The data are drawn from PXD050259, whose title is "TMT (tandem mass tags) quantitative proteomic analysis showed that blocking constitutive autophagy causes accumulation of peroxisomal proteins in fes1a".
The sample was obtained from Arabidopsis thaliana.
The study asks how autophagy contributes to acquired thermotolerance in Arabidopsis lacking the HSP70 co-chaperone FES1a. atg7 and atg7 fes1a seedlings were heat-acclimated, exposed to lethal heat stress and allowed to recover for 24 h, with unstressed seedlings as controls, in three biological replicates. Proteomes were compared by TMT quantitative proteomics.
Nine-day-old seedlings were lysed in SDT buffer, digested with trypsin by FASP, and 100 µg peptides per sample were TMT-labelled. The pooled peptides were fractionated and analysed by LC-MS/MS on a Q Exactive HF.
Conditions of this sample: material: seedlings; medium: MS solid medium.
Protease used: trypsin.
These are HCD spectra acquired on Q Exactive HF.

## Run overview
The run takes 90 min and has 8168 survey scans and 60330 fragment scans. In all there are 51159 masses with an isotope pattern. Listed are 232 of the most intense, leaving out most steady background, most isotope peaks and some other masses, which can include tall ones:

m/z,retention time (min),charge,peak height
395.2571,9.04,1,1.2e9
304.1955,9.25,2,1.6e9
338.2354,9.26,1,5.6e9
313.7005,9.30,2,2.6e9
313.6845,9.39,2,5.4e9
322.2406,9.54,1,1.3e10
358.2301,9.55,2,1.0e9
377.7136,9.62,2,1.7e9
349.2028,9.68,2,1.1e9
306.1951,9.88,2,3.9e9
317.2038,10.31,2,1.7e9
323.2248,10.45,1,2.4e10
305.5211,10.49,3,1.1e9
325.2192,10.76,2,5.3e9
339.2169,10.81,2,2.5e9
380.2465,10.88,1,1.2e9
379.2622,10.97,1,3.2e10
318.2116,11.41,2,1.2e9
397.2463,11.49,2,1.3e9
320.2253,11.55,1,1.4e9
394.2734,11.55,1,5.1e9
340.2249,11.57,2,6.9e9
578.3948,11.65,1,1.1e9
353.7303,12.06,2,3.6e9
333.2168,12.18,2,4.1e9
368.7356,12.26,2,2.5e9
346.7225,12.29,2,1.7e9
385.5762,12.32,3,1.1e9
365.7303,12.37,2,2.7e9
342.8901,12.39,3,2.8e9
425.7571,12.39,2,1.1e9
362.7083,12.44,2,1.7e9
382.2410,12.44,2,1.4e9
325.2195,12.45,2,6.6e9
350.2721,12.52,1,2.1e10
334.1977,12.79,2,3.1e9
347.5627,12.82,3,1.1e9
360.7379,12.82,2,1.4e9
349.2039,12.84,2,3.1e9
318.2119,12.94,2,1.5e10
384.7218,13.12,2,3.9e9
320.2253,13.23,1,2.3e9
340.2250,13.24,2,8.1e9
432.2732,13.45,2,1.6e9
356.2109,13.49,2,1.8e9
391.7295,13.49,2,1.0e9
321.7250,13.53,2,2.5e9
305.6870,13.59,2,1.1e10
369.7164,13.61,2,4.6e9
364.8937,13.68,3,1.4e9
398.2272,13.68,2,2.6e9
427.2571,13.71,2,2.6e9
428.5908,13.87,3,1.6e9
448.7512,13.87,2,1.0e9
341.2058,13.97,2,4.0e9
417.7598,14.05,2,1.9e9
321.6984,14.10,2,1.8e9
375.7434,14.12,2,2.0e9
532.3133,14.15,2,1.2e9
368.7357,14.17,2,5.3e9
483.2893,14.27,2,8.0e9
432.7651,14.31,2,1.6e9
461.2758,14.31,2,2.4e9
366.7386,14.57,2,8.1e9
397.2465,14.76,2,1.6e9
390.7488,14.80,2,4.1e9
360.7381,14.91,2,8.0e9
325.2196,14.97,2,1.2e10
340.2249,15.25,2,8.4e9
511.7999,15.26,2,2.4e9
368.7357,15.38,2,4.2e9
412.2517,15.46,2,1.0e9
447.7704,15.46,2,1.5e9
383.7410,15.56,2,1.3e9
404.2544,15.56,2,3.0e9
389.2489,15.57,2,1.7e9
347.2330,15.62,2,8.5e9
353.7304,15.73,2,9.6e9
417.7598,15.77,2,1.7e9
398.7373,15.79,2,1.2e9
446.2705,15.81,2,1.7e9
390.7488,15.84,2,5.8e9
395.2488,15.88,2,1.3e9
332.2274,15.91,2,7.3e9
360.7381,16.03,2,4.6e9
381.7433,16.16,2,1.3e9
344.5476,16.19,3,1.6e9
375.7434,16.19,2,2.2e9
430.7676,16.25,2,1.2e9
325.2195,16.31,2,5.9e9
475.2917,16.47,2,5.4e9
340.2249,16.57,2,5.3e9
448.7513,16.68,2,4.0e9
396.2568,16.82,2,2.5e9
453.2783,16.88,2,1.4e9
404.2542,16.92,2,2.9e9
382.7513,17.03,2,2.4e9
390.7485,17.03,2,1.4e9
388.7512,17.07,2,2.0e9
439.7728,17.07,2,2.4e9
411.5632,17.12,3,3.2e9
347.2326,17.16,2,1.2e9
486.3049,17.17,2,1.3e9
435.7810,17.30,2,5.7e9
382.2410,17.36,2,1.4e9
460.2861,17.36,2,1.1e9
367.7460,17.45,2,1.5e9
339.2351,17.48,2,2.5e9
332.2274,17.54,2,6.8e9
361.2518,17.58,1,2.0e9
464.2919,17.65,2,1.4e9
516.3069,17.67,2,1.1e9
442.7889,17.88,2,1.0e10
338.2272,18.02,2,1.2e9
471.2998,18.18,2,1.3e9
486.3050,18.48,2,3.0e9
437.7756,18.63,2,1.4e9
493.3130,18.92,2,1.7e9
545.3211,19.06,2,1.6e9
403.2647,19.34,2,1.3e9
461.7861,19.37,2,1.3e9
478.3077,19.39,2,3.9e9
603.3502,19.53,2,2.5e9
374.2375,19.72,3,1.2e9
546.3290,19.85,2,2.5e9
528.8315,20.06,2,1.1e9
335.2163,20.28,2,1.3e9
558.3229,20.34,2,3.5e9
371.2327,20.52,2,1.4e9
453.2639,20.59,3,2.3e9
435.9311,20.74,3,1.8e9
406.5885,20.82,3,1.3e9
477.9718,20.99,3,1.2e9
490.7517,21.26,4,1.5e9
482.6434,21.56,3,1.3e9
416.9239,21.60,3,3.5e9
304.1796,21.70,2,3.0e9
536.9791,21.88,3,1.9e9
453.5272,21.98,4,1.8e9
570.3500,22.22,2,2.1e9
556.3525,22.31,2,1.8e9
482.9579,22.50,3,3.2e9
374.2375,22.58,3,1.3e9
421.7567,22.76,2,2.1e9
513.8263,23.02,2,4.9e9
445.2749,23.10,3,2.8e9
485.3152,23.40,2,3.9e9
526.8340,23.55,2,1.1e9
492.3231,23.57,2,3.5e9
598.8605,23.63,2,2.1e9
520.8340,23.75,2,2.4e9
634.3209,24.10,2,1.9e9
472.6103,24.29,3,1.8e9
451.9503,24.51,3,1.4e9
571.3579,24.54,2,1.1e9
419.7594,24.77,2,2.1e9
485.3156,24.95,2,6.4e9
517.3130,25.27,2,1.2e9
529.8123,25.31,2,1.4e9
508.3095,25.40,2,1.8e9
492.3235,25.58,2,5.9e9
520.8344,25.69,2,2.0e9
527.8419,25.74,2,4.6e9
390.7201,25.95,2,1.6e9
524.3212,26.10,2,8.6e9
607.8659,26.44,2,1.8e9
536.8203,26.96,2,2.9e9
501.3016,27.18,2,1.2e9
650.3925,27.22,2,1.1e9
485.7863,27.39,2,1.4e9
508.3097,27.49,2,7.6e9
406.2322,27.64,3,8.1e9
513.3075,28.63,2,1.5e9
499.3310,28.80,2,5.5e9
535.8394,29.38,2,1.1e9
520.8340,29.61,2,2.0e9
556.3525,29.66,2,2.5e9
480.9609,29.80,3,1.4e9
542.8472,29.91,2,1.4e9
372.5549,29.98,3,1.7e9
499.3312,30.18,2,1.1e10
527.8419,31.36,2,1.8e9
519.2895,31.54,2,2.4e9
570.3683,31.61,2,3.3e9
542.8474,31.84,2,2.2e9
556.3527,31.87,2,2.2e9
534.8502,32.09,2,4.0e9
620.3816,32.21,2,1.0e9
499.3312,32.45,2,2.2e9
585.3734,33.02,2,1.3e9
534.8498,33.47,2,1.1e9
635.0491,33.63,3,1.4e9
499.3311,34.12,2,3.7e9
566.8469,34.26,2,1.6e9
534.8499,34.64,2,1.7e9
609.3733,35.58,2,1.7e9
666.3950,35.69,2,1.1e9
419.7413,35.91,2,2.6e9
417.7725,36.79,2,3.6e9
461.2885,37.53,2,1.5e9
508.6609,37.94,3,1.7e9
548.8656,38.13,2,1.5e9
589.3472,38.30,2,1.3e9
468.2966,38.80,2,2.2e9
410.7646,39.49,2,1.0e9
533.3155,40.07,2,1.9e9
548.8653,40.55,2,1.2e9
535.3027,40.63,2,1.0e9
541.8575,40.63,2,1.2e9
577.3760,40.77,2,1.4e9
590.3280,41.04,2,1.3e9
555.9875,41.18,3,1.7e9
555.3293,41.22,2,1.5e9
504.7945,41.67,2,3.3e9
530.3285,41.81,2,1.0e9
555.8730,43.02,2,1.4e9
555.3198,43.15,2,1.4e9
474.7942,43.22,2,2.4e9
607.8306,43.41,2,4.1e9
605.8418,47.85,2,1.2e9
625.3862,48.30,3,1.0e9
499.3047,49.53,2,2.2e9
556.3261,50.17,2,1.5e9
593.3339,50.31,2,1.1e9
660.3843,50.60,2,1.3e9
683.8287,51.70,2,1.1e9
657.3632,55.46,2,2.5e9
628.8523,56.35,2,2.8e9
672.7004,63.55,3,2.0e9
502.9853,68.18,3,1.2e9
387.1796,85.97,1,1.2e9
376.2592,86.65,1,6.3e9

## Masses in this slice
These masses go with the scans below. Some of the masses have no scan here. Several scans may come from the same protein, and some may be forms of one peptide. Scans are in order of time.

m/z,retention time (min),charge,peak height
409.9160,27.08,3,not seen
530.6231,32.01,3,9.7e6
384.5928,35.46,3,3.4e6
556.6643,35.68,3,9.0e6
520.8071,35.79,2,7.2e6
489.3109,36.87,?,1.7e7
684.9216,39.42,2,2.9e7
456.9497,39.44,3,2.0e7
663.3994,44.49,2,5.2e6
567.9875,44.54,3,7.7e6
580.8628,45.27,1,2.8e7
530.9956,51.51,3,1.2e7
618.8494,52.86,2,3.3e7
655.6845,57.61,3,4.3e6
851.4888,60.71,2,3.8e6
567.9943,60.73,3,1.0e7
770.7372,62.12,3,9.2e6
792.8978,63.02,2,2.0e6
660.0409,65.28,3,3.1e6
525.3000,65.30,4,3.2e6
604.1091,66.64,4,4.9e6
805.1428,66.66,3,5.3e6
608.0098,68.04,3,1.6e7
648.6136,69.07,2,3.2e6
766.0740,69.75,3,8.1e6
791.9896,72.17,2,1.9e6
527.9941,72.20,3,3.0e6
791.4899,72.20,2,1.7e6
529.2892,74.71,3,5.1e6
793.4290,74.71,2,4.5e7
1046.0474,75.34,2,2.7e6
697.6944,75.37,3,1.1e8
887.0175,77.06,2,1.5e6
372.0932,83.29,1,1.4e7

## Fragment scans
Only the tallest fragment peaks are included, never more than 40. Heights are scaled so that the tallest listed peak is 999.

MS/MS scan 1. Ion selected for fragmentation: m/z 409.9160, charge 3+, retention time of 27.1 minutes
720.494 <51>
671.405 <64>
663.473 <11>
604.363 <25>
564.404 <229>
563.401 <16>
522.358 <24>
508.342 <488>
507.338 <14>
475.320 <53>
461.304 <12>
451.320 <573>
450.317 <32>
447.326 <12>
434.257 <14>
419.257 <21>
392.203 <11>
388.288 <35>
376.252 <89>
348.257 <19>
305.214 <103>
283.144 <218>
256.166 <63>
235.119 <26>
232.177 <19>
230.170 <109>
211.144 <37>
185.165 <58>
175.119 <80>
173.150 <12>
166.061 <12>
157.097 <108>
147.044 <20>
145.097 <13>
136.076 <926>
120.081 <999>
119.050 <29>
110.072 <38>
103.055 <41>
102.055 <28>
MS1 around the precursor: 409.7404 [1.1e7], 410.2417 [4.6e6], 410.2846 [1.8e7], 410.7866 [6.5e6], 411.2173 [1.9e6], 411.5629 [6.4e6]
Ion assignments: none
Possible peptides: not identified

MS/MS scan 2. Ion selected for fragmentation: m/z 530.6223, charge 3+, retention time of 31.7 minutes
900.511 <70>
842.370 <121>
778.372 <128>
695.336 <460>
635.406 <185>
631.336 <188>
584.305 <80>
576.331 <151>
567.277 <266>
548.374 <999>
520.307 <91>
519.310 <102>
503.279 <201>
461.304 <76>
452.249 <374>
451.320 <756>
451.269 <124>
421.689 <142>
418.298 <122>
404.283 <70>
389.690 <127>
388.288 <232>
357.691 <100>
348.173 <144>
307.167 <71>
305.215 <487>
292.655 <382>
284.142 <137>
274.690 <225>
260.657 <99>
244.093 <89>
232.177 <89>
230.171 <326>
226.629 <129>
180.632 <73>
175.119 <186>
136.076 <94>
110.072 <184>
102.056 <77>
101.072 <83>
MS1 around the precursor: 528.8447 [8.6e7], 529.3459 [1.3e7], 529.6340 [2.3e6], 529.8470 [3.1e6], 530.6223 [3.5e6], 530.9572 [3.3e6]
Ion assignments: y2 = 548.374; y1 = 451.320; whole tag = 305.215; b3 = 695.336; b1 = 452.249; b2 = 567.277; y2++ = 274.690; b2-CH4SO = 503.279; b3-CH4SO = 631.336; y3 = 635.406; b4-CH4SO = 778.372; b4 = 842.370; int(DQ) = 244.093; immonium Q = 101.072
Possible peptides: {"[TMTpro]-M[Oxidation]DQM[Oxidation]LSPK[TMTpro]": "99%"}
Protein: HPP transmembrane region domain-containing protein (Q8LAK4)

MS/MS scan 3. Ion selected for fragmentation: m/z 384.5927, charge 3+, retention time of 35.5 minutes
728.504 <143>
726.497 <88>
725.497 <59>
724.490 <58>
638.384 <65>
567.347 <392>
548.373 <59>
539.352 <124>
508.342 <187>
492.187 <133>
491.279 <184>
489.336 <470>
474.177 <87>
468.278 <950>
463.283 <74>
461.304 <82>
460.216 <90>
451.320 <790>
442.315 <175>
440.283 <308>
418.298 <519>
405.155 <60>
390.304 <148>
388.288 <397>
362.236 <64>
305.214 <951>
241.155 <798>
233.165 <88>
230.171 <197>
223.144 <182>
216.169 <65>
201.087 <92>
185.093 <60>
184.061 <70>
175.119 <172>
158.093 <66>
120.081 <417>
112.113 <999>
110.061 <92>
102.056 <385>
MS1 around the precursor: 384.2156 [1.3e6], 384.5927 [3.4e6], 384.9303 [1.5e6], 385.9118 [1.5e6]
Ion assignments: none
Possible peptides: not identified

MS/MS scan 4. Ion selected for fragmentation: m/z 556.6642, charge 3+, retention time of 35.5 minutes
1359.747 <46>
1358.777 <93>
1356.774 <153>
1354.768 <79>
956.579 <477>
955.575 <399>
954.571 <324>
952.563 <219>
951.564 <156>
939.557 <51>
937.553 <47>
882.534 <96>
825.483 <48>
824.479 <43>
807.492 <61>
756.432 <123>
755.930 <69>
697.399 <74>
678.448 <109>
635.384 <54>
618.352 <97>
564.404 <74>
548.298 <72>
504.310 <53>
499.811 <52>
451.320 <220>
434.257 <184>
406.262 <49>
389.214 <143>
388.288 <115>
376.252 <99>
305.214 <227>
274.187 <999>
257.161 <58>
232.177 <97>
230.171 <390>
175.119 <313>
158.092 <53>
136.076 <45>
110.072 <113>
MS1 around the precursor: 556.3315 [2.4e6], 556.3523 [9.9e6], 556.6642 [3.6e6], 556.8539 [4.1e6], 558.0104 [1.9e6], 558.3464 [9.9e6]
Ion assignments: y2 = 274.187; y1 = 175.119; whole tag = 305.214; y3 = 389.214; b1 = 376.252; b3 = 618.352; b7++ = 697.399; y2-NH3 = 257.161; b2 = 504.310; y1-NH3 = 158.092
Possible peptides: {"[TMTpro]-AQNIK[TMTpro]DDVR with an M+1 precursor": "99%"}
Protein: Alpha-1,3-mannosyl-glycoprotein 2-beta-N-acetylglucosaminyltransferase (GNTI, Q9XGM8)

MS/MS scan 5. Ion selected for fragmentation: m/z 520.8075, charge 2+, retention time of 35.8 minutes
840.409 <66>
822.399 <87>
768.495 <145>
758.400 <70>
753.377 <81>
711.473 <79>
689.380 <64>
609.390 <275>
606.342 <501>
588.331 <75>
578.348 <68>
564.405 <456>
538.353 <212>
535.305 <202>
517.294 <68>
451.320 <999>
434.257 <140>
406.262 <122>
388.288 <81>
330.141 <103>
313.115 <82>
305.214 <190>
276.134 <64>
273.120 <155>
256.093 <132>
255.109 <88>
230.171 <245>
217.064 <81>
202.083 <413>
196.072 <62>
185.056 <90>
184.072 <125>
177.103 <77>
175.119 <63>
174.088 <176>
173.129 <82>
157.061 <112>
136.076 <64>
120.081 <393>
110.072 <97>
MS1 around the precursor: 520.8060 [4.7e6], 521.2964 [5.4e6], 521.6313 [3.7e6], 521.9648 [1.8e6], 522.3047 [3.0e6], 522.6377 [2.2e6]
Ion assignments: y1 = 451.320; y2 = 564.405; b2 = 202.083; immonium F = 120.081; whole tag = 305.214; a2 = 174.088; b3 = 273.120; y4 = 768.495; b3-NH3 = 256.093; b2-H2O = 184.072; b4 = 330.141; b2-NH3 = 185.056; b3-H2O = 255.109; b4-NH3 = 313.115; y3 = 711.473; int(AGF) = 276.134
Possible peptides: {"NSAGFIK[TMTpro]": "99%"}
Protein: Probable transmembrane GTPase FZO-like, chloroplastic (FZL, Q1KPV0)

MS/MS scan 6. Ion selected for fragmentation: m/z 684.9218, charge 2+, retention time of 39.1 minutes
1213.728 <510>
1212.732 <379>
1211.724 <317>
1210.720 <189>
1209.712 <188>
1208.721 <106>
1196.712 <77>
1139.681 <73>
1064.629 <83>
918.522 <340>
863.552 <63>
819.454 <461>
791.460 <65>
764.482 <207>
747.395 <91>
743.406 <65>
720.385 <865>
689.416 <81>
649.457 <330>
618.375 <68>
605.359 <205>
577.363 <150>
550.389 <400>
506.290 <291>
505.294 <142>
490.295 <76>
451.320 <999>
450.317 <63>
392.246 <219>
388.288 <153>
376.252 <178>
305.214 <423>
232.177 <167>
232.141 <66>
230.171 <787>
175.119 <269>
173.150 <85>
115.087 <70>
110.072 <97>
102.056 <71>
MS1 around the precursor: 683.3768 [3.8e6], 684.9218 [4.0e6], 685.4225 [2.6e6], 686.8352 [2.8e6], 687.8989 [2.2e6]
Ion assignments: y1 = 451.320; b4 = 720.385; b5 = 819.454; whole tag = 305.214; y2 = 550.389; b6 = 918.522; y3 = 649.457; b2 = 506.290; b1 = 392.246; y4 = 764.482; b3 = 605.359; a3 = 577.363; a5 = 791.460; y5 = 863.552
Possible peptides: {"[TMTpro]-SNVDVVK[TMTpro]": "99%"}
Protein: Protein CLP1 homolog (CLPS3, Q9SR06)

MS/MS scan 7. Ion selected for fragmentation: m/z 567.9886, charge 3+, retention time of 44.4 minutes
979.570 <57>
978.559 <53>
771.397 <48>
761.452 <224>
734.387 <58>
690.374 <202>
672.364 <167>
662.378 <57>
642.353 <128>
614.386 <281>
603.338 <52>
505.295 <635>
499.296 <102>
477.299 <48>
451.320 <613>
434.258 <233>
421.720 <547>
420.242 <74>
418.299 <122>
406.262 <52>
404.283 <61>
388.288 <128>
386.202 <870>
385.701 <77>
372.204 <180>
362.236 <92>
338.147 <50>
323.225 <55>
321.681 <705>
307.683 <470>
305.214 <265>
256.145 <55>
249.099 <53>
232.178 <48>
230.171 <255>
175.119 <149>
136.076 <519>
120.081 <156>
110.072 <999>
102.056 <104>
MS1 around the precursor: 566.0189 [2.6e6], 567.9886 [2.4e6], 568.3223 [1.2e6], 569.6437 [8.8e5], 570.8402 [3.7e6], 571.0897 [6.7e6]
Ion assignments: immonium H = 110.072; b4++ = 386.202; b3++ = 321.681; b2 = 505.295; y1 = 451.320; b5++ = 421.720; immonium Y = 136.076; y2 = 614.386; whole tag = 305.214; b1 = 434.258; y3 = 761.452; immonium F = 120.081; b3 = 642.353; immonium E = 102.056; a1 = 406.262; int(AHE) = 338.147; b4 = 771.397; a2 = 477.299
Possible peptides: {"[TMTpro]-EAHEAVFYK[TMTpro]": "99%"}
Protein: Protein CROWDED NUCLEI 3 (CRWN3, Q9CA42)

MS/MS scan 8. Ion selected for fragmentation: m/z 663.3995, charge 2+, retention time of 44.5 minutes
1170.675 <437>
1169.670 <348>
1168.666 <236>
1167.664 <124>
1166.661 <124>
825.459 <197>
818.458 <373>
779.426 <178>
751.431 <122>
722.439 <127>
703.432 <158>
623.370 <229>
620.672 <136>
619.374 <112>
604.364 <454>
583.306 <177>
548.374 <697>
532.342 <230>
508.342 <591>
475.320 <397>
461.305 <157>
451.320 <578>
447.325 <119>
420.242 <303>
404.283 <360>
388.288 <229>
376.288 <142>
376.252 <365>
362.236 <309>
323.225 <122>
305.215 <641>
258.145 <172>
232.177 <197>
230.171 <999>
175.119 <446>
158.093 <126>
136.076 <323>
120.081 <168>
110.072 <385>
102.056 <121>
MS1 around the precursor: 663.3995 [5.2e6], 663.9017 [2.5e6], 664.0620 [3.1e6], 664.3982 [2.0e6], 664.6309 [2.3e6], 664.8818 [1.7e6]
Ion assignments: whole tag = 305.215; y2 = 508.342; y1 = 451.320; b3 = 604.364; b2 = 475.320; b5 = 818.458; b1 = 362.236; y3 = 623.370; b4 = 703.432; y4 = 722.439; immonium E = 102.056; a2 = 447.325
Possible peptides: {"[TMTpro]-GIEVDGK[TMTpro]": "99%"}
Protein: Dihydrolipoyl dehydrogenase 1, chloroplastic (LPD1, A8MS68) (or a close relative)

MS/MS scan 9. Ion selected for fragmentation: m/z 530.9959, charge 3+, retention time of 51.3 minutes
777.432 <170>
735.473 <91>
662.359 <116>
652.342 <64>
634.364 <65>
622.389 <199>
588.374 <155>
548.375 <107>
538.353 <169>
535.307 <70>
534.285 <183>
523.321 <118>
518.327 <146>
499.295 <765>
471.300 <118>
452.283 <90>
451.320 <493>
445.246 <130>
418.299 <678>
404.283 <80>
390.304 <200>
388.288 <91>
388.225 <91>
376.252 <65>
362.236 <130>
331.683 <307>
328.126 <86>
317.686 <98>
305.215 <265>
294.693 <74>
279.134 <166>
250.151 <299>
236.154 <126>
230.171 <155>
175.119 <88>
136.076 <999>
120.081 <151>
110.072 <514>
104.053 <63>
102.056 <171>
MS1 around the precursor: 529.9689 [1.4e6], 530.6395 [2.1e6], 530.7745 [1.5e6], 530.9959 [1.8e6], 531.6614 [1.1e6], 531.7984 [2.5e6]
Ion assignments: immonium H = 110.072; y1 = 451.320; whole tag = 305.215; immonium E = 102.056; b4 = 777.432; y2 = 588.374; y2++ = 294.693; b2 = 535.307
Possible peptides: {"[TMTpro]-ETIEIIHK[TMTpro]": "95%"}
Protein: Probable transmembrane GTPase FZO-like, chloroplastic (FZL, Q1KPV0)

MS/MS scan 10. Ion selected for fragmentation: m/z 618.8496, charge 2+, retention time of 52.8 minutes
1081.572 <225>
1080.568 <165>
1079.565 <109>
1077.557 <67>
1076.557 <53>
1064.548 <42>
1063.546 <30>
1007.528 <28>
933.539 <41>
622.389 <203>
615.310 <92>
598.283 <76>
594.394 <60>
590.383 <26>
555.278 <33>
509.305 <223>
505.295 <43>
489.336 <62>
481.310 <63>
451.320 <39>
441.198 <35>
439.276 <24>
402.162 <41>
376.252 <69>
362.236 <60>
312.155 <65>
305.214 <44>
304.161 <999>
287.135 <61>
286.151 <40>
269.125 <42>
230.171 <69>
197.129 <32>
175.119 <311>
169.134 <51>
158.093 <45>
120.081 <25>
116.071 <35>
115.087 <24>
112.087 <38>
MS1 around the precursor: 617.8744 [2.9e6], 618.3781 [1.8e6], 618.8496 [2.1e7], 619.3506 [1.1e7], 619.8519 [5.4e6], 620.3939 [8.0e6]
Ion assignments: y2 = 304.161; y1 = 175.119; b2 = 509.305; b3 = 622.389; y5 = 615.310; y5-NH3 = 598.283; int(PVD) = 312.155; a2 = 481.310; y2-NH3 = 287.135; a3 = 594.394; b1 = 362.236; int(PV-CO) = 169.134; y1-NH3 = 158.093; whole tag = 305.214; y3-NH3 = 402.162; b6 = 933.539; y2-H2O = 286.151; immonium R-NH3 = 112.087; int(PVDE) = 441.198; int(PV) = 197.129; immonium F = 120.081
Possible peptides: {"[TMTpro]-GFIPVDER": "99%"}
Protein: Dihydrolipoyl dehydrogenase 1, chloroplastic (LPD1, A8MS68) (or a close relative)

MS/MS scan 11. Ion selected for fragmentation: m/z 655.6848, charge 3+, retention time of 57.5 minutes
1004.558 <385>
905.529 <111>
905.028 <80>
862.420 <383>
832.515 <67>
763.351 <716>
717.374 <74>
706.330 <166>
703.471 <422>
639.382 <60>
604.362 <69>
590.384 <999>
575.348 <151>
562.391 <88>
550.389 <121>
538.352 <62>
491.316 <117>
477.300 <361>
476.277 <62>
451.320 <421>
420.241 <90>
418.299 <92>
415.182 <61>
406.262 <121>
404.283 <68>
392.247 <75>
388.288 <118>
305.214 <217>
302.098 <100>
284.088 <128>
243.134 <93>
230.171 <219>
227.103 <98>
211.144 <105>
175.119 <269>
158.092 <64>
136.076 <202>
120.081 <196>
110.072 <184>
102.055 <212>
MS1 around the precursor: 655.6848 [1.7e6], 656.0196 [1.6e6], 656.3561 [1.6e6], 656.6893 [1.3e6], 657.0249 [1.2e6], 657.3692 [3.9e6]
Ion assignments: b3 = 590.384; y7 = 763.351; b4 = 703.471; b7 = 1004.558; y8 = 862.420; b2 = 477.300; y1 = 175.119; whole tag = 305.214; immonium E = 102.055; y6 = 706.330; int(EGD-H2O) = 284.088; b1 = 406.262; int(EGD) = 302.098; int(IE) = 243.134; a3 = 562.391; b5 = 832.515; y1-NH3 = 158.092; int(IEGD) = 415.182
Possible peptides: {"[TMTpro]-TAIIEGDVVGGTC[Carbamidomethyl]VNR": "99%"}
Protein: Dihydrolipoyl dehydrogenase 1, chloroplastic (LPD1, A8MS68) (or a close relative)

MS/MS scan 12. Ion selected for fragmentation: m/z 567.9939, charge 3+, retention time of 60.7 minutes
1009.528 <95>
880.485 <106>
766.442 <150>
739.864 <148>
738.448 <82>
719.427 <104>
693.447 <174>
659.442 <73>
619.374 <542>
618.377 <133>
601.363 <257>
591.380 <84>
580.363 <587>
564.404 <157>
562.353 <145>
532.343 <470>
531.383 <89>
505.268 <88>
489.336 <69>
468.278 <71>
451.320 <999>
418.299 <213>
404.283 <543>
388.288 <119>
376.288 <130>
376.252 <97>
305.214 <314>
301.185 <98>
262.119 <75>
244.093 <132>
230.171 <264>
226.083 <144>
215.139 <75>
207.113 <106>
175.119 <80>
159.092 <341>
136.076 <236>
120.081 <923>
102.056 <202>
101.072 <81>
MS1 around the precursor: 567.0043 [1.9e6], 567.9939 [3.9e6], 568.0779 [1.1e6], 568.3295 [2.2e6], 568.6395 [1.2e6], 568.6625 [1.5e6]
Ion assignments: y1 = 451.320; immonium F = 120.081; y2 = 580.363; b1 = 404.283; b3 = 619.374; b2 = 532.343; whole tag = 305.214; b3-H2O = 601.363; immonium E = 102.056; y3 = 693.447; b4 = 766.442; y2-H2O = 562.353; int(NE-H2O) = 226.083; int(NE) = 244.093; a1 = 376.288; b5 = 880.485; b6 = 1009.528; a3 = 591.380; a4 = 738.448; immonium Q = 101.072; int(FN) = 262.119
Possible peptides: {"[TMTpro]-VQSFNELEK[TMTpro]": "99%"}
Protein: Probable transmembrane GTPase FZO-like, chloroplastic (FZL, Q1KPV0)

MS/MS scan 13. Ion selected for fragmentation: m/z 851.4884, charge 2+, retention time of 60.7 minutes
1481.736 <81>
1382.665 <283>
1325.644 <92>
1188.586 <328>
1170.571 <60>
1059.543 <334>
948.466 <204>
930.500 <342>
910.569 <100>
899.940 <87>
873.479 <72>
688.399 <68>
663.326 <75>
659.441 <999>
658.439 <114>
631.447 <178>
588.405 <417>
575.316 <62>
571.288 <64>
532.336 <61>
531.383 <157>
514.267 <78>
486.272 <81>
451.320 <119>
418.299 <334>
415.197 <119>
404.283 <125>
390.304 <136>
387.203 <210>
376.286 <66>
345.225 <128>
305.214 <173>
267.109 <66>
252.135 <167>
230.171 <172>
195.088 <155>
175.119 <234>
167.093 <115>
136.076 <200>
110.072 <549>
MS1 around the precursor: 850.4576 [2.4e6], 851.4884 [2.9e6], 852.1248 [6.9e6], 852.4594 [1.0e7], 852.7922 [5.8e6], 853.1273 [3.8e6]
The same neutral mass as scan 12, at another charge and at about the same time. Shared peaks include that scan's b1, b2 and y1.
Ion assignments: whole tag = 305.214; b1 = 404.283; y1 = 451.320; a1 = 376.286; b2 = 532.336
Possible peptides: {"[TMTpro]-VQSFNELEK[TMTpro]": "90%"}
Protein: Probable transmembrane GTPase FZO-like, chloroplastic (FZL, Q1KPV0)
Probably co-isolated: [TMTpro]-LIGAPPGYVGHEEGGQLTEAVR, charge 3, m/z 852.13; its peaks: y1 = 175.119; y3 = 345.225; b2 = 531.383; y5 = 575.316; b3 = 588.405; b4 = 659.441; y6 = 688.399; y8 = 873.479; b7 = 910.569; y9 = 930.500; y10 = 1059.543; y11 = 1188.586; y12 = 1325.644; y13 = 1382.665; y14 = 1481.736

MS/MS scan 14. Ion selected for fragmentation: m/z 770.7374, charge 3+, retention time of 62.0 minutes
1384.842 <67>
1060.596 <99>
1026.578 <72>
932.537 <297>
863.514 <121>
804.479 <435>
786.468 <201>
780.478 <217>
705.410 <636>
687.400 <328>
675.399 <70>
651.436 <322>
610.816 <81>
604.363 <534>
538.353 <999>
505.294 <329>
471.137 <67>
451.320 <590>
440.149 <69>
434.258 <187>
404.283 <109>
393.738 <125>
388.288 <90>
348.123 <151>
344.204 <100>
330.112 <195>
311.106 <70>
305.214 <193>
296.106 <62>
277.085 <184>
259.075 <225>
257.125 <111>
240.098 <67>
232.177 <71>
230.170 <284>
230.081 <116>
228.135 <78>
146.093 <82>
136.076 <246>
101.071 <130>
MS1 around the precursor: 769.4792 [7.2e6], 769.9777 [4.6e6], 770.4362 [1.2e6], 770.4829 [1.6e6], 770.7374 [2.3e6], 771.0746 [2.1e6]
Ion assignments: y2 = 538.353; b4 = 705.410; y1 = 451.320; b3 = 604.363; b5 = 804.479; b2 = 505.294; b4-H2O = 687.400; y3 = 651.436; b6 = 932.537; immonium Y = 136.076; int(M[Oxidation]E-H2O) = 259.075; y4 = 780.478; b5-H2O = 786.468; whole tag = 305.214; b1 = 434.258; int(M[Oxidation]E) = 277.085; immonium Q = 101.071; y5-CH4SO = 863.514; int(QQ) = 257.125; b7 = 1060.596; int(VQ) = 228.135; y6-CH4SO = 1026.578; int(YM[Oxidation]) = 311.106; int(YM[Oxidation]E) = 440.149; int(C[Carbamidomethyl]YM[Oxidation]) = 471.137
Possible peptides: {"[TMTpro]-EAVTVQQC[Carbamidomethyl]YM[Oxidation]ELSK[TMTpro]": "99%"}
Protein: UDP-arabinopyranose mutase 1 (RGP1, Q9SRT9)

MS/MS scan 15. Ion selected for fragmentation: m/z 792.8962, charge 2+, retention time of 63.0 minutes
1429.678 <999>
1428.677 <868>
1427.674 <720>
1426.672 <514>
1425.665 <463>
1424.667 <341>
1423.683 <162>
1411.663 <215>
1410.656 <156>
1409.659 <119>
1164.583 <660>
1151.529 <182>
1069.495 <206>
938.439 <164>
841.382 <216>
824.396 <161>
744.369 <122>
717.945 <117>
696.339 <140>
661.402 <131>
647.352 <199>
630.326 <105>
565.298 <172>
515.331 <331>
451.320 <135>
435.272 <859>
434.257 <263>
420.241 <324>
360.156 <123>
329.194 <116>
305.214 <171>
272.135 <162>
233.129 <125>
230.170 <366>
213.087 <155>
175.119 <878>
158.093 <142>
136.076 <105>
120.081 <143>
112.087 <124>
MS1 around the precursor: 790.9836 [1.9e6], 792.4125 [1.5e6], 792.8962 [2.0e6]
Ion assignments: y1 = 175.119; y3 = 435.272; b1 = 434.257; y5 = 647.352; y9 = 1151.529; b2 = 565.298; whole tag = 305.214; b5 = 938.439; b4 = 824.396; immonium F = 120.081; y1-NH3 = 158.093; b3 = 696.339; immonium R-NH3 = 112.087; int(PDF) = 360.156; y6-NH3 = 744.369; y5-NH3 = 630.326
Possible peptides: {"[TMTpro]-EMMQNPDFLR": "99%"}
Protein: Ubiquitin domain-containing protein DSK2a (DSK2A, Q9SII9) (or a close relative)
Probably co-isolated: [TMTpro]-DFGC[Carbamidomethyl]GVELINR, charge 2, m/z 792.41; its peaks: y4 = 515.331; b5 = 841.382; b7 = 1069.495; y10 = 1164.583

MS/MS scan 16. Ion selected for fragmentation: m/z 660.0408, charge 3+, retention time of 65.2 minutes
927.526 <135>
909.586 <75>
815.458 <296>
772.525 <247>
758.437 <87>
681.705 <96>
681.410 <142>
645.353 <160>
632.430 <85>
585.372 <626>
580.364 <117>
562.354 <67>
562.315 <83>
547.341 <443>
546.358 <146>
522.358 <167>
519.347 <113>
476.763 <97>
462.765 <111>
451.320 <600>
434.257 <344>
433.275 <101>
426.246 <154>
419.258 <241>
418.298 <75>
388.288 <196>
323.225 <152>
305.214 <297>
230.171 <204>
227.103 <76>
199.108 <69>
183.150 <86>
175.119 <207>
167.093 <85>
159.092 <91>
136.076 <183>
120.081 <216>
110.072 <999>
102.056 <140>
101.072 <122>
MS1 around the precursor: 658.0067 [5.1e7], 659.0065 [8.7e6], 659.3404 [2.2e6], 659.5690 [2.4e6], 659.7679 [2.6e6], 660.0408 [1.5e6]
Ion assignments: immonium H = 110.072; y5 = 585.372; whole tag = 305.214; b5 = 815.458; b1 = 419.258; y1 = 175.119; b3 = 645.353; immonium E = 102.056; y8 = 927.526; b6++ = 476.763; b4 = 758.437
Possible peptides: {"[TMTpro]-NPELGHVLNDPSILR": "99%"}
Protein: Ubiquitin domain-containing protein DSK2a (DSK2A, Q9SII9) (or a close relative)

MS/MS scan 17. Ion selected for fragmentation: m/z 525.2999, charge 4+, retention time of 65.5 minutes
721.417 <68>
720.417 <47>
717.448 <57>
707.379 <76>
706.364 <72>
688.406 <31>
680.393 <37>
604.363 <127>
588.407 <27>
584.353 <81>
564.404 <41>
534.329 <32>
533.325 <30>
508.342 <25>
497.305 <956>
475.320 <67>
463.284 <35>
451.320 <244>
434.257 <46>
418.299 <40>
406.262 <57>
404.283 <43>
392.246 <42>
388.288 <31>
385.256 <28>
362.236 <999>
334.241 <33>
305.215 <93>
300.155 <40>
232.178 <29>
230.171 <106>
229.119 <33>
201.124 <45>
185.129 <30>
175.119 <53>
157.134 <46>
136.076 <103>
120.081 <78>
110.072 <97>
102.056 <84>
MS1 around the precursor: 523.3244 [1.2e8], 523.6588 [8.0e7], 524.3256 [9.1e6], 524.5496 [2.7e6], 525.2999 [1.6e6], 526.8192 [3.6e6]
Ion assignments: none
Possible peptides: unassigned

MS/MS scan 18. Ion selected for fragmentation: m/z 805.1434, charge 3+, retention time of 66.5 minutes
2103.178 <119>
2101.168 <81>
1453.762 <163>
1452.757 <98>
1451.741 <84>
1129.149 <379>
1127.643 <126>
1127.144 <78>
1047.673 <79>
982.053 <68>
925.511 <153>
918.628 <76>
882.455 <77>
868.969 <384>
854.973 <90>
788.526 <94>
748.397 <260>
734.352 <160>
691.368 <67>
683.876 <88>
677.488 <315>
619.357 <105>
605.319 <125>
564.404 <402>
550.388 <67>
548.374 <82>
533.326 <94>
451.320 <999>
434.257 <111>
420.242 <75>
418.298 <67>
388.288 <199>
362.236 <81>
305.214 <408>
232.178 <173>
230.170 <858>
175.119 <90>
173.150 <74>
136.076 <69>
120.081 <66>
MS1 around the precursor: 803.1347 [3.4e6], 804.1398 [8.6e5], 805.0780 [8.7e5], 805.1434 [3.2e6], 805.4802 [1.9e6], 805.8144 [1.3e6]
Ion assignments: y1 = 451.320; whole tag = 305.214; y2 = 564.404; b10++ = 868.969; y3 = 677.488; b8++ = 748.397; b11++ = 925.511; b3 = 605.319; b6++ = 619.357; y4-NH3 = 788.526; b7++ = 683.876; b1 = 362.236; y6 = 1047.673; y5 = 918.628; b12++ = 982.053
Possible peptides: {"[TMTpro]-GNEEAK[TMTpro]EELQLLK[TMTpro]": "99%"}
Protein: Probable transmembrane GTPase FZO-like, chloroplastic (FZL, Q1KPV0)

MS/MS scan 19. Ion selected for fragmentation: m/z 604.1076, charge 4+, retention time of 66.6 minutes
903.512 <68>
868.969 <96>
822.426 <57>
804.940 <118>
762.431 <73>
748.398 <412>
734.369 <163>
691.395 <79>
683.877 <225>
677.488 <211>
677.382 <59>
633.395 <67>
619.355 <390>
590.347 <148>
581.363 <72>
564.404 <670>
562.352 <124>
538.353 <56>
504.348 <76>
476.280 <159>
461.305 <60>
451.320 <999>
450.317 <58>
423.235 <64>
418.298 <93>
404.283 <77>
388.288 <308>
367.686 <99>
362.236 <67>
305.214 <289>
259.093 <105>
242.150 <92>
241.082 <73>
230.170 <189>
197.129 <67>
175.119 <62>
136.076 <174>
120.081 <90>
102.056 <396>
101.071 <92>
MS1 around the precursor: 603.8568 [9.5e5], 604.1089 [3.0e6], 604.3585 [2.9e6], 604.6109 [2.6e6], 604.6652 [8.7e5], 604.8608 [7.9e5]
The same neutral mass as scan 18, in a different charge state and at about the same time. Shared peaks include scan 18's b1, b6++, b7++, b8++, b10++, y1, y2 and y3.
Ion assignments: y1 = 451.320; y2 = 564.404; b8++ = 748.398; immonium E = 102.056; b6++ = 619.355; whole tag = 305.214; b7++ = 683.877; y3 = 677.488; b4 = 734.369; b2 = 476.280; int(K[TMTpro]E) = 562.352; b9++ = 804.940; int(EE) = 259.093; b10++ = 868.969; int(LQ) = 242.150; immonium Q = 101.071; int(K[TMTpro]EE) = 691.395; int(AK[TMTpro]) = 504.348; int(EE-H2O) = 241.082; int(EEAK[TMTpro]) = 762.431; b1 = 362.236
Possible peptides: {"[TMTpro]-GNEEAK[TMTpro]EELQLLK[TMTpro]": "99%"}
Protein: Probable transmembrane GTPase FZO-like, chloroplastic (FZL, Q1KPV0)

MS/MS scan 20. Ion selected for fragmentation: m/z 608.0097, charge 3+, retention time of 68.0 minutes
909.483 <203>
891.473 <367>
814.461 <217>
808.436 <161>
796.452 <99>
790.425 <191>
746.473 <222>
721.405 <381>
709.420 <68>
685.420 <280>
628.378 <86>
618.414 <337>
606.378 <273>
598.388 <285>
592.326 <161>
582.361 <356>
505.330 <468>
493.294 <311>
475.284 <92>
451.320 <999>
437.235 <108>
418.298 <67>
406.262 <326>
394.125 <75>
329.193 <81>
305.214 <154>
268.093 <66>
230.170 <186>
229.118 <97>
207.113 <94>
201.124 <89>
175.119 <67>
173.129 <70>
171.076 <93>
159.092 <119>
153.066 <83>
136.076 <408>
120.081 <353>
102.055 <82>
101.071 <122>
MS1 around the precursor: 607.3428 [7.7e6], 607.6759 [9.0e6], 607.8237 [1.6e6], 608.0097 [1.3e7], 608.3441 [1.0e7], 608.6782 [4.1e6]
Ion assignments: y1 = 451.320; b4 = 721.405; b6-H2O = 891.473; immonium F = 120.081; b1 = 406.262; b2 = 493.294; y2 = 598.388; y3 = 685.420; b3 = 606.378; y4 = 814.461; b6 = 909.483; b5-H2O = 790.425; b5 = 808.436; whole tag = 305.214; y4-H2O = 796.452; int(LD) = 229.118; b2-H2O = 475.284; int(SL) = 201.124; immonium E = 102.055; int(SL-CO) = 173.129
Possible peptides: {"[TMTpro]-TSLDSTVESFK[TMTpro]": "99%"}
Protein: Ubiquitin domain-containing protein DSK2a (DSK2A, Q9SII9) (or a close relative)

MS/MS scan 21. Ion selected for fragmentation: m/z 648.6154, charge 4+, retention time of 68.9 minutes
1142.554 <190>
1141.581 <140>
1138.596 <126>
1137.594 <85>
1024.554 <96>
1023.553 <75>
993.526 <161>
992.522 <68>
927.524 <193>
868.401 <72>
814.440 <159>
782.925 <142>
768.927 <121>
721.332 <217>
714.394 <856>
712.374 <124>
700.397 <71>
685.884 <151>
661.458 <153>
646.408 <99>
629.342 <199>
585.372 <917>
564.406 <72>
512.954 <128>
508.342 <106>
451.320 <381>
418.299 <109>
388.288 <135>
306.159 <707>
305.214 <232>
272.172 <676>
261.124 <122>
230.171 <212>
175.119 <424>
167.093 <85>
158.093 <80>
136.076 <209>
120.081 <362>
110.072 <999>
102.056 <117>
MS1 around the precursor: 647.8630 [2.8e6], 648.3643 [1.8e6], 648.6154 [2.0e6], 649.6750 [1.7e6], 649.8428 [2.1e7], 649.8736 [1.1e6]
Ion assignments: immonium H = 110.072; y5 = 585.372; b10++ = 714.394; y1 = 175.119; whole tag = 305.214; b8++ = 629.342; y8 = 927.524; y7 = 814.440; b9++ = 685.884; b11++ = 782.925; immonium E = 102.056; b3 = 646.408; y1-NH3 = 158.093; y6 = 700.397
Possible peptides: {"[TMTpro]-ELVDRNPELGHVLNDPSILR with an M+1 precursor": "98%"}
Protein: Ubiquitin domain-containing protein DSK2a (DSK2A, Q9SII9) (or a close relative)

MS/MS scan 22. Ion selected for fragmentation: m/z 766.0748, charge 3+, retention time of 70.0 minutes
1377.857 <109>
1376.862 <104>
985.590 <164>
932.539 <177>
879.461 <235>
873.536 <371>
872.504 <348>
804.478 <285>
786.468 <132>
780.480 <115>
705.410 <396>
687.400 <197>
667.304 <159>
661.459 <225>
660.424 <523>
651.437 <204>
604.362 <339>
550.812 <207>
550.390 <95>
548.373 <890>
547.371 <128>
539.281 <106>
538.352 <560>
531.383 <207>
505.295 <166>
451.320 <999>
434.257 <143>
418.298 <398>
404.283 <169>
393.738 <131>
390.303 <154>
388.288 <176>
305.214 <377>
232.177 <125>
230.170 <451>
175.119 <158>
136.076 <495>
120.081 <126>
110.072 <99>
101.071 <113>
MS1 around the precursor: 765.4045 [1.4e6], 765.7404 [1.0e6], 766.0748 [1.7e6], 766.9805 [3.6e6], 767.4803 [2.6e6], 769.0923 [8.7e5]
Ion assignments: y1 = 451.320; y2 = 538.352; immonium Y = 136.076; b4 = 705.410; whole tag = 305.214; b3 = 604.362; b5 = 804.478; y3 = 651.437; b4-H2O = 687.400; b6 = 932.539; b2 = 505.295; b1 = 434.257; b5-H2O = 786.468; y4 = 780.480; immonium Q = 101.071
Possible peptides: {"[TMTpro]-EAVTVQQC[Carbamidomethyl]YMELSK[TMTpro] with an M+2 precursor": "99%"}
Protein: UDP-arabinopyranose mutase 1 (RGP1, Q9SRT9)

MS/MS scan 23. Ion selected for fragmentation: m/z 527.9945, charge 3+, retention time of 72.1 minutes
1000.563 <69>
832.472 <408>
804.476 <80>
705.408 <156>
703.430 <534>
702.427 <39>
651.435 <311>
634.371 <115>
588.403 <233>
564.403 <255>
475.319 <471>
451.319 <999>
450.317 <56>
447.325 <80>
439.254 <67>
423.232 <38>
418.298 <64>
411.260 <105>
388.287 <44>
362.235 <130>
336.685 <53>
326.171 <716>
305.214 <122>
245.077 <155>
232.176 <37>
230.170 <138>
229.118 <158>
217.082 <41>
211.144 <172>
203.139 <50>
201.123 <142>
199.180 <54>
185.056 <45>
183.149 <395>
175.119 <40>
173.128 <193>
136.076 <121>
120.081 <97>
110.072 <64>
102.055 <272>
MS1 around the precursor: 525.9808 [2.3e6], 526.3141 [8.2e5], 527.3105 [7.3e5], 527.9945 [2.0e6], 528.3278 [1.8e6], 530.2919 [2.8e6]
Ion assignments: y1 = 451.319; b4 = 703.430; b2 = 475.319; b5 = 832.472; y3 = 651.435; immonium E = 102.055; y2 = 564.403; b3 = 588.403; int(SI-CO) = 173.128; int(ID) = 229.118; int(DE) = 245.077; int(SI) = 201.123; b1 = 362.235; whole tag = 305.214; a2 = 447.325; a5 = 804.476; b7-H2O = 1000.563; int(DE-CO) = 217.082
Possible peptides: {"[TMTpro]-GLIDEVSIK[TMTpro]": "99%"}
Protein: Alpha-1,3-mannosyl-glycoprotein 2-beta-N-acetylglucosaminyltransferase (GNTI, Q9XGM8)

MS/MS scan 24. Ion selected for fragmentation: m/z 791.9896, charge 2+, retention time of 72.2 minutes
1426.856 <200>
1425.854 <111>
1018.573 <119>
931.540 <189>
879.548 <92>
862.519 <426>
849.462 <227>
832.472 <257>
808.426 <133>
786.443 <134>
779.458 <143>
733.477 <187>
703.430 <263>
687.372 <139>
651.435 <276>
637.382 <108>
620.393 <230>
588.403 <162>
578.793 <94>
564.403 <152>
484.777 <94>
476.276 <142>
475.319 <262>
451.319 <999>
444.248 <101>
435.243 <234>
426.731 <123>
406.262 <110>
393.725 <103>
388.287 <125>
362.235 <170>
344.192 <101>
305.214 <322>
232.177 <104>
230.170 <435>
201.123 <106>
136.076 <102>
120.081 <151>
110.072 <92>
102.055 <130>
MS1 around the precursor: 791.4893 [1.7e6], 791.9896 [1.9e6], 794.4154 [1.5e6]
Ion assignments: y1 = 451.319; y5-NH3 = 862.519; whole tag = 305.214; y3 = 651.435; b4 = 703.430; b2 = 475.319; b5 = 832.472; b6 = 931.540; y4-NH3 = 733.477; b1 = 362.235; b3 = 588.403; y2 = 564.403; immonium E = 102.055; b7 = 1018.573; int(SI) = 201.123; y5 = 879.548
Possible peptides: {"[TMTpro]-GLIDEVSIK[TMTpro] with an M+1 precursor": "99%"}
Protein: Alpha-1,3-mannosyl-glycoprotein 2-beta-N-acetylglucosaminyltransferase (GNTI, Q9XGM8)

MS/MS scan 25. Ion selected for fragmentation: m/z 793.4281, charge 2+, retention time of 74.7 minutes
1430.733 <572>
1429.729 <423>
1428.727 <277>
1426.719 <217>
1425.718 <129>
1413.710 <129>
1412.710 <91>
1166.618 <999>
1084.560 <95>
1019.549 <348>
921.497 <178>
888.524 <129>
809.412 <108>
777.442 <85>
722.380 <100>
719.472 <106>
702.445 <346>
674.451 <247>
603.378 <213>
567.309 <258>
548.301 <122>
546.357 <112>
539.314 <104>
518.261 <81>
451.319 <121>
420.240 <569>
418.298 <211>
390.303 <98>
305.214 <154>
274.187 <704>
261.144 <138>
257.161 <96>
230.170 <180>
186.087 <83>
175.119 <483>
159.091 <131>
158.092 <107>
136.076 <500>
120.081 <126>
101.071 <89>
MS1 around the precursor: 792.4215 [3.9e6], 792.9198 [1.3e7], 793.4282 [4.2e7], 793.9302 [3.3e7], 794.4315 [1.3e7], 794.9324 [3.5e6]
Ion assignments: y10 = 1166.618; y2 = 274.187; b1 = 420.240; immonium Y = 136.076; y1 = 175.119; y9 = 1019.549; b2 = 567.309; b6 = 921.497; whole tag = 305.214; immonium F = 120.081; y7 = 809.412; y1-NH3 = 158.092; a2 = 539.314; y6 = 722.380; y2-NH3 = 257.161; b7 = 1084.560; b4 = 777.442; int(PLSGY) = 518.261
Possible peptides: {"[TMTpro]-DFPLSGYVEVR": "99%"}
Protein: NADH dehydrogenase [ubiquinone] iron-sulfur protein 3 (NAD9, Q95748)

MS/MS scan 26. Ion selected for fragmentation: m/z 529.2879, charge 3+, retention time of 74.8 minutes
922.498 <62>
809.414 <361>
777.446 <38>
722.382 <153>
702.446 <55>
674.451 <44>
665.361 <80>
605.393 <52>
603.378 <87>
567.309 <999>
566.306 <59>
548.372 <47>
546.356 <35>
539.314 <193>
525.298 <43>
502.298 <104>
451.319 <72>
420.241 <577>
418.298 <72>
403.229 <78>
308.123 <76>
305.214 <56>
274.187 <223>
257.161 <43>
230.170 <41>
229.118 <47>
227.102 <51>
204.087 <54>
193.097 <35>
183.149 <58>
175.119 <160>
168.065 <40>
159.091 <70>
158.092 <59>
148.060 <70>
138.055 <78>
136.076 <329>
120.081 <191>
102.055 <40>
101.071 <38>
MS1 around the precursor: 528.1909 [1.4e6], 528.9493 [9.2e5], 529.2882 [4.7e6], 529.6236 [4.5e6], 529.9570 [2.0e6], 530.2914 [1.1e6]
Same neutral mass as scan 25, at another charge and at about the same time. Recurring here: that scan's b1, b2, b4, y1, y2, y6 and y7.
Ion assignments: b2 = 567.309; b1 = 420.241; y7 = 809.414; immonium Y = 136.076; y2 = 274.187; a2 = 539.314; immonium F = 120.081; y1 = 175.119; y6 = 722.382; y4 = 502.298; y5 = 665.361; y3 = 403.229; int(SGY) = 308.123; y8 = 922.498; y1-NH3 = 158.092; whole tag = 305.214; int(VE) = 229.118; y2-NH3 = 257.161; immonium E = 102.055; b4 = 777.446
Possible peptides: {"[TMTpro]-DFPLSGYVEVR": "99%"}
Protein: NADH dehydrogenase [ubiquinone] iron-sulfur protein 3 (NAD9, Q95748)

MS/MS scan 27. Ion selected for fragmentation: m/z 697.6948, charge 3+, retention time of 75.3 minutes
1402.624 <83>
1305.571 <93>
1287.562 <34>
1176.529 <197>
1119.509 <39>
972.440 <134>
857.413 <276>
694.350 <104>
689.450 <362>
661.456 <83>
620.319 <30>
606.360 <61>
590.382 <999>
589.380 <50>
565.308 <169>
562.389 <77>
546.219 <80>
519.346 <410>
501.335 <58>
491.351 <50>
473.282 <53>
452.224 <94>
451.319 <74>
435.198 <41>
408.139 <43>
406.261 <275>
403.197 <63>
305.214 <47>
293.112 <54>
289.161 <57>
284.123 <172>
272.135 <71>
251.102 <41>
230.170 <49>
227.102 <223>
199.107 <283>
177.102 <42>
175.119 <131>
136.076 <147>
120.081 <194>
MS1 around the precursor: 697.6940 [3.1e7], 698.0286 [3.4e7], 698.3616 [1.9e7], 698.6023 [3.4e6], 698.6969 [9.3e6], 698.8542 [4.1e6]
Ion assignments: b3 = 590.382; b2 = 519.346; b4 = 689.450; int(PE-CO) = 199.107; y6 = 857.413; b1 = 406.261; int(PE) = 227.102; y9 = 1176.529; immonium F = 120.081; int(PEG) = 284.123; y4 = 565.308; immonium Y = 136.076; y7 = 972.440; y1 = 175.119; y5 = 694.350; y3 = 452.224; y10 = 1305.571; y11 = 1402.624; a4 = 661.456; int(PEGFD) = 546.219; a3 = 562.389; y2-NH3 = 272.135; b2-H2O = 501.335; y2 = 289.161; int(YE) = 293.112; a2 = 491.351; whole tag = 305.214; int(DYE) = 408.139; y3-NH3 = 435.198; y8 = 1119.509; y10-H2O = 1287.562
Possible peptides: {"[TMTpro]-TIAVPEGFDYELYNR": "99%"}
Protein: UDP-arabinopyranose mutase 1 (RGP1, Q9SRT9)

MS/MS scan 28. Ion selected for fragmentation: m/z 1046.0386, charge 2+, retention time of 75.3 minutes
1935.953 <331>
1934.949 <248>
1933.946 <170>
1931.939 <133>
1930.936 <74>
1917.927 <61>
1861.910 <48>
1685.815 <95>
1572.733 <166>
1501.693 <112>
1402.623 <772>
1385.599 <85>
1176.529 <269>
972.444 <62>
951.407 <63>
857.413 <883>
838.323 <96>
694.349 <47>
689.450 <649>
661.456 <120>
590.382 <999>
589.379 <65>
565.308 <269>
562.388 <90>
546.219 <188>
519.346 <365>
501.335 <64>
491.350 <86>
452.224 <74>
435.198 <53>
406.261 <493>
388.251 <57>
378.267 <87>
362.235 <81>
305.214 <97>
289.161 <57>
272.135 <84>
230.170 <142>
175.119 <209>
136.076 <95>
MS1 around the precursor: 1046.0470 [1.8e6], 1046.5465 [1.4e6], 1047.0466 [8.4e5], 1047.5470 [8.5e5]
Same neutral mass as scan 27, in a different charge state and at about the same time. Shared peaks include that scan's y2, y3, y4, y5, y6, y7, y9 and y11.
Ion assignments: b3 = 590.382; y6 = 857.413; y11 = 1402.623; b4 = 689.450; b1 = 406.261; b2 = 519.346; y4 = 565.308; y9 = 1176.529; y1 = 175.119; int(PEGFD) = 546.219; y13 = 1572.733; a4 = 661.456; y12 = 1501.693; whole tag = 305.214; y14 = 1685.815; immonium Y = 136.076; a3 = 562.388; a1 = 378.267; a2 = 491.350; y11-NH3 = 1385.599; y2-NH3 = 272.135; y3 = 452.224; b2-H2O = 501.335; y7 = 972.444; y2 = 289.161; y3-NH3 = 435.198; y5 = 694.349
Possible peptides: {"[TMTpro]-TIAVPEGFDYELYNR": "99%"}
Protein: UDP-arabinopyranose mutase 1 (RGP1, Q9SRT9)

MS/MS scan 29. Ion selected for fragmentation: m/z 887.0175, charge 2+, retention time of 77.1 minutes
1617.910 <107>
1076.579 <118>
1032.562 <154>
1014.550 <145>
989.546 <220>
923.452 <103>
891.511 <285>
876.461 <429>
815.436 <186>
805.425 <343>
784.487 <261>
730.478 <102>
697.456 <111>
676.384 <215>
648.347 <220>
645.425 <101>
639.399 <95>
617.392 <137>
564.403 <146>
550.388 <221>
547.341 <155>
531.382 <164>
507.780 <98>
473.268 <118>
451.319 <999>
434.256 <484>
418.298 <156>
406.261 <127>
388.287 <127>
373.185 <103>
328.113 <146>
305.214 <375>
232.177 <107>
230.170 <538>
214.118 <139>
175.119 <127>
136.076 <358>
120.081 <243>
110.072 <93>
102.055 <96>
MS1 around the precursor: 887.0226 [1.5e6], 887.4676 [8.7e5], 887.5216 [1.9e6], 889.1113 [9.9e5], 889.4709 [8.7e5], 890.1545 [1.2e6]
Ion assignments: y1 = 451.319; b1 = 434.256; b5 = 876.461; whole tag = 305.214; b4 = 805.425; y4 = 784.487; immonium F = 120.081; y2 = 550.388; b6 = 989.546; b3 = 676.384; b2 = 547.341; a1 = 406.261; b7 = 1076.579; y3 = 697.456; immonium E = 102.055
Possible peptides: {"[TMTpro]-ELEEAISFVK[TMTpro]": "99%"}
Protein: Probable transmembrane GTPase FZO-like, chloroplastic (FZL, Q1KPV0)

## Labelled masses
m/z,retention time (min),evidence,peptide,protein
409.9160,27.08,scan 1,unknown,-
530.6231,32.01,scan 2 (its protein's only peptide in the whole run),[TMTpro]-M[Oxidation]DQM[Oxidation]LSPK[TMTpro],HPP transmembrane region domain-containing protein (Q8LAK4) (rests on one peptide)
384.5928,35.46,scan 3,unknown,-
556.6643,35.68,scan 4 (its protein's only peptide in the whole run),[TMTpro]-AQNIK[TMTpro]DDVR with an M+1 precursor,GNTI (rests on one peptide)
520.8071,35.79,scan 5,NSAGFIK[TMTpro],FZL
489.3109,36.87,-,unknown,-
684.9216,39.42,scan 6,[TMTpro]-SNVDVVK[TMTpro],CLPS3
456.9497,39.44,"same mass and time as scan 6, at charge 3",[TMTpro]-SNVDVVK[TMTpro],CLPS3
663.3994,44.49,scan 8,[TMTpro]-GIEVDGK[TMTpro],LPD1 (or a close relative)
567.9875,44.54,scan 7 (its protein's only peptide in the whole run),[TMTpro]-EAHEAVFYK[TMTpro],CRWN3 (rests on one peptide)
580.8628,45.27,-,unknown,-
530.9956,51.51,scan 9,[TMTpro]-ETIEIIHK[TMTpro],FZL
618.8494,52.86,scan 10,[TMTpro]-GFIPVDER,LPD1 (or a close relative)
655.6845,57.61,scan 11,[TMTpro]-TAIIEGDVVGGTC[Carbamidomethyl]VNR,LPD1 (or a close relative)
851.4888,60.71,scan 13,[TMTpro]-VQSFNELEK[TMTpro],FZL
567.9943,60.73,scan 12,[TMTpro]-VQSFNELEK[TMTpro],FZL
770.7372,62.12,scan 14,[TMTpro]-EAVTVQQC[Carbamidomethyl]YM[Oxidation]ELSK[TMTpro],RGP1
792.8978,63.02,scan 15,[TMTpro]-EMMQNPDFLR,DSK2A (or a close relative)
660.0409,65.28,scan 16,[TMTpro]-NPELGHVLNDPSILR,DSK2A (or a close relative)
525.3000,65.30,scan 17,unknown,-
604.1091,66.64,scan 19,[TMTpro]-GNEEAK[TMTpro]EELQLLK[TMTpro],FZL
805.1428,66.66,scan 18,[TMTpro]-GNEEAK[TMTpro]EELQLLK[TMTpro],FZL
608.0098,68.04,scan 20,[TMTpro]-TSLDSTVESFK[TMTpro],DSK2A (or a close relative)
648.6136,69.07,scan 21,[TMTpro]-ELVDRNPELGHVLNDPSILR with an M+1 precursor,DSK2A (or a close relative)
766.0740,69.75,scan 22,[TMTpro]-EAVTVQQC[Carbamidomethyl]YMELSK[TMTpro] with an M+2 precursor,RGP1
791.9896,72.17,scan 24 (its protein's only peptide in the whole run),[TMTpro]-GLIDEVSIK[TMTpro] with an M+1 precursor,GNTI (rests on one peptide)
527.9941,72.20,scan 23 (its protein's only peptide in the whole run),[TMTpro]-GLIDEVSIK[TMTpro],GNTI (rests on one peptide)
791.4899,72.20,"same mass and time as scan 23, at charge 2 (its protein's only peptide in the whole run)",[TMTpro]-GLIDEVSIK[TMTpro],GNTI (rests on one peptide)
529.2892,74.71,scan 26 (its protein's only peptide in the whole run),[TMTpro]-DFPLSGYVEVR,NAD9 (rests on one peptide)
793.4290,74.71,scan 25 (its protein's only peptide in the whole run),[TMTpro]-DFPLSGYVEVR,NAD9 (rests on one peptide)
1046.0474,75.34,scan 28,[TMTpro]-TIAVPEGFDYELYNR,RGP1
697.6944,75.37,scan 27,[TMTpro]-TIAVPEGFDYELYNR,RGP1
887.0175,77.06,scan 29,[TMTpro]-ELEEAISFVK[TMTpro],FZL
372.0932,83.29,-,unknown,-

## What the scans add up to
- Scans 4, 23 and 24: 2 peptides of Alpha-1,3-mannosyl-glycoprotein 2-beta-N-acetylglucosaminyltransferase (GNTI, Q9XGM8). These scans cover residues 53-61 and 375-383 of its 444 residues.
- Scans 5, 9, 12, 13, 18, 19 and 29: 5 peptides of Probable transmembrane GTPase FZO-like, chloroplastic (FZL, Q1KPV0). These scans cover residues 238-250, 297-303, 321-328, 494-503 and 552-560 of its 912 residues.
- Scans 8, 10 and 11: 3 peptides of Dihydrolipoyl dehydrogenase 1, chloroplastic (LPD1, A8MS68). These scans cover residues 112-127, 233-239 and 377-384 of its 623 residues. Each could also come from a close relative.
- Scans 14, 22, 27 and 28: 2 peptides of UDP-arabinopyranose mutase 1 (RGP1, Q9SRT9). These scans cover residues 58-72 and 308-321 of its 357 residues.
- Scans 15, 16, 20 and 21: 4 peptides of Ubiquitin domain-containing protein DSK2a (DSK2A, Q9SII9). These scans cover residues 34-44, 197-216 and 413-422 of its 538 residues. Each could also come from a close relative.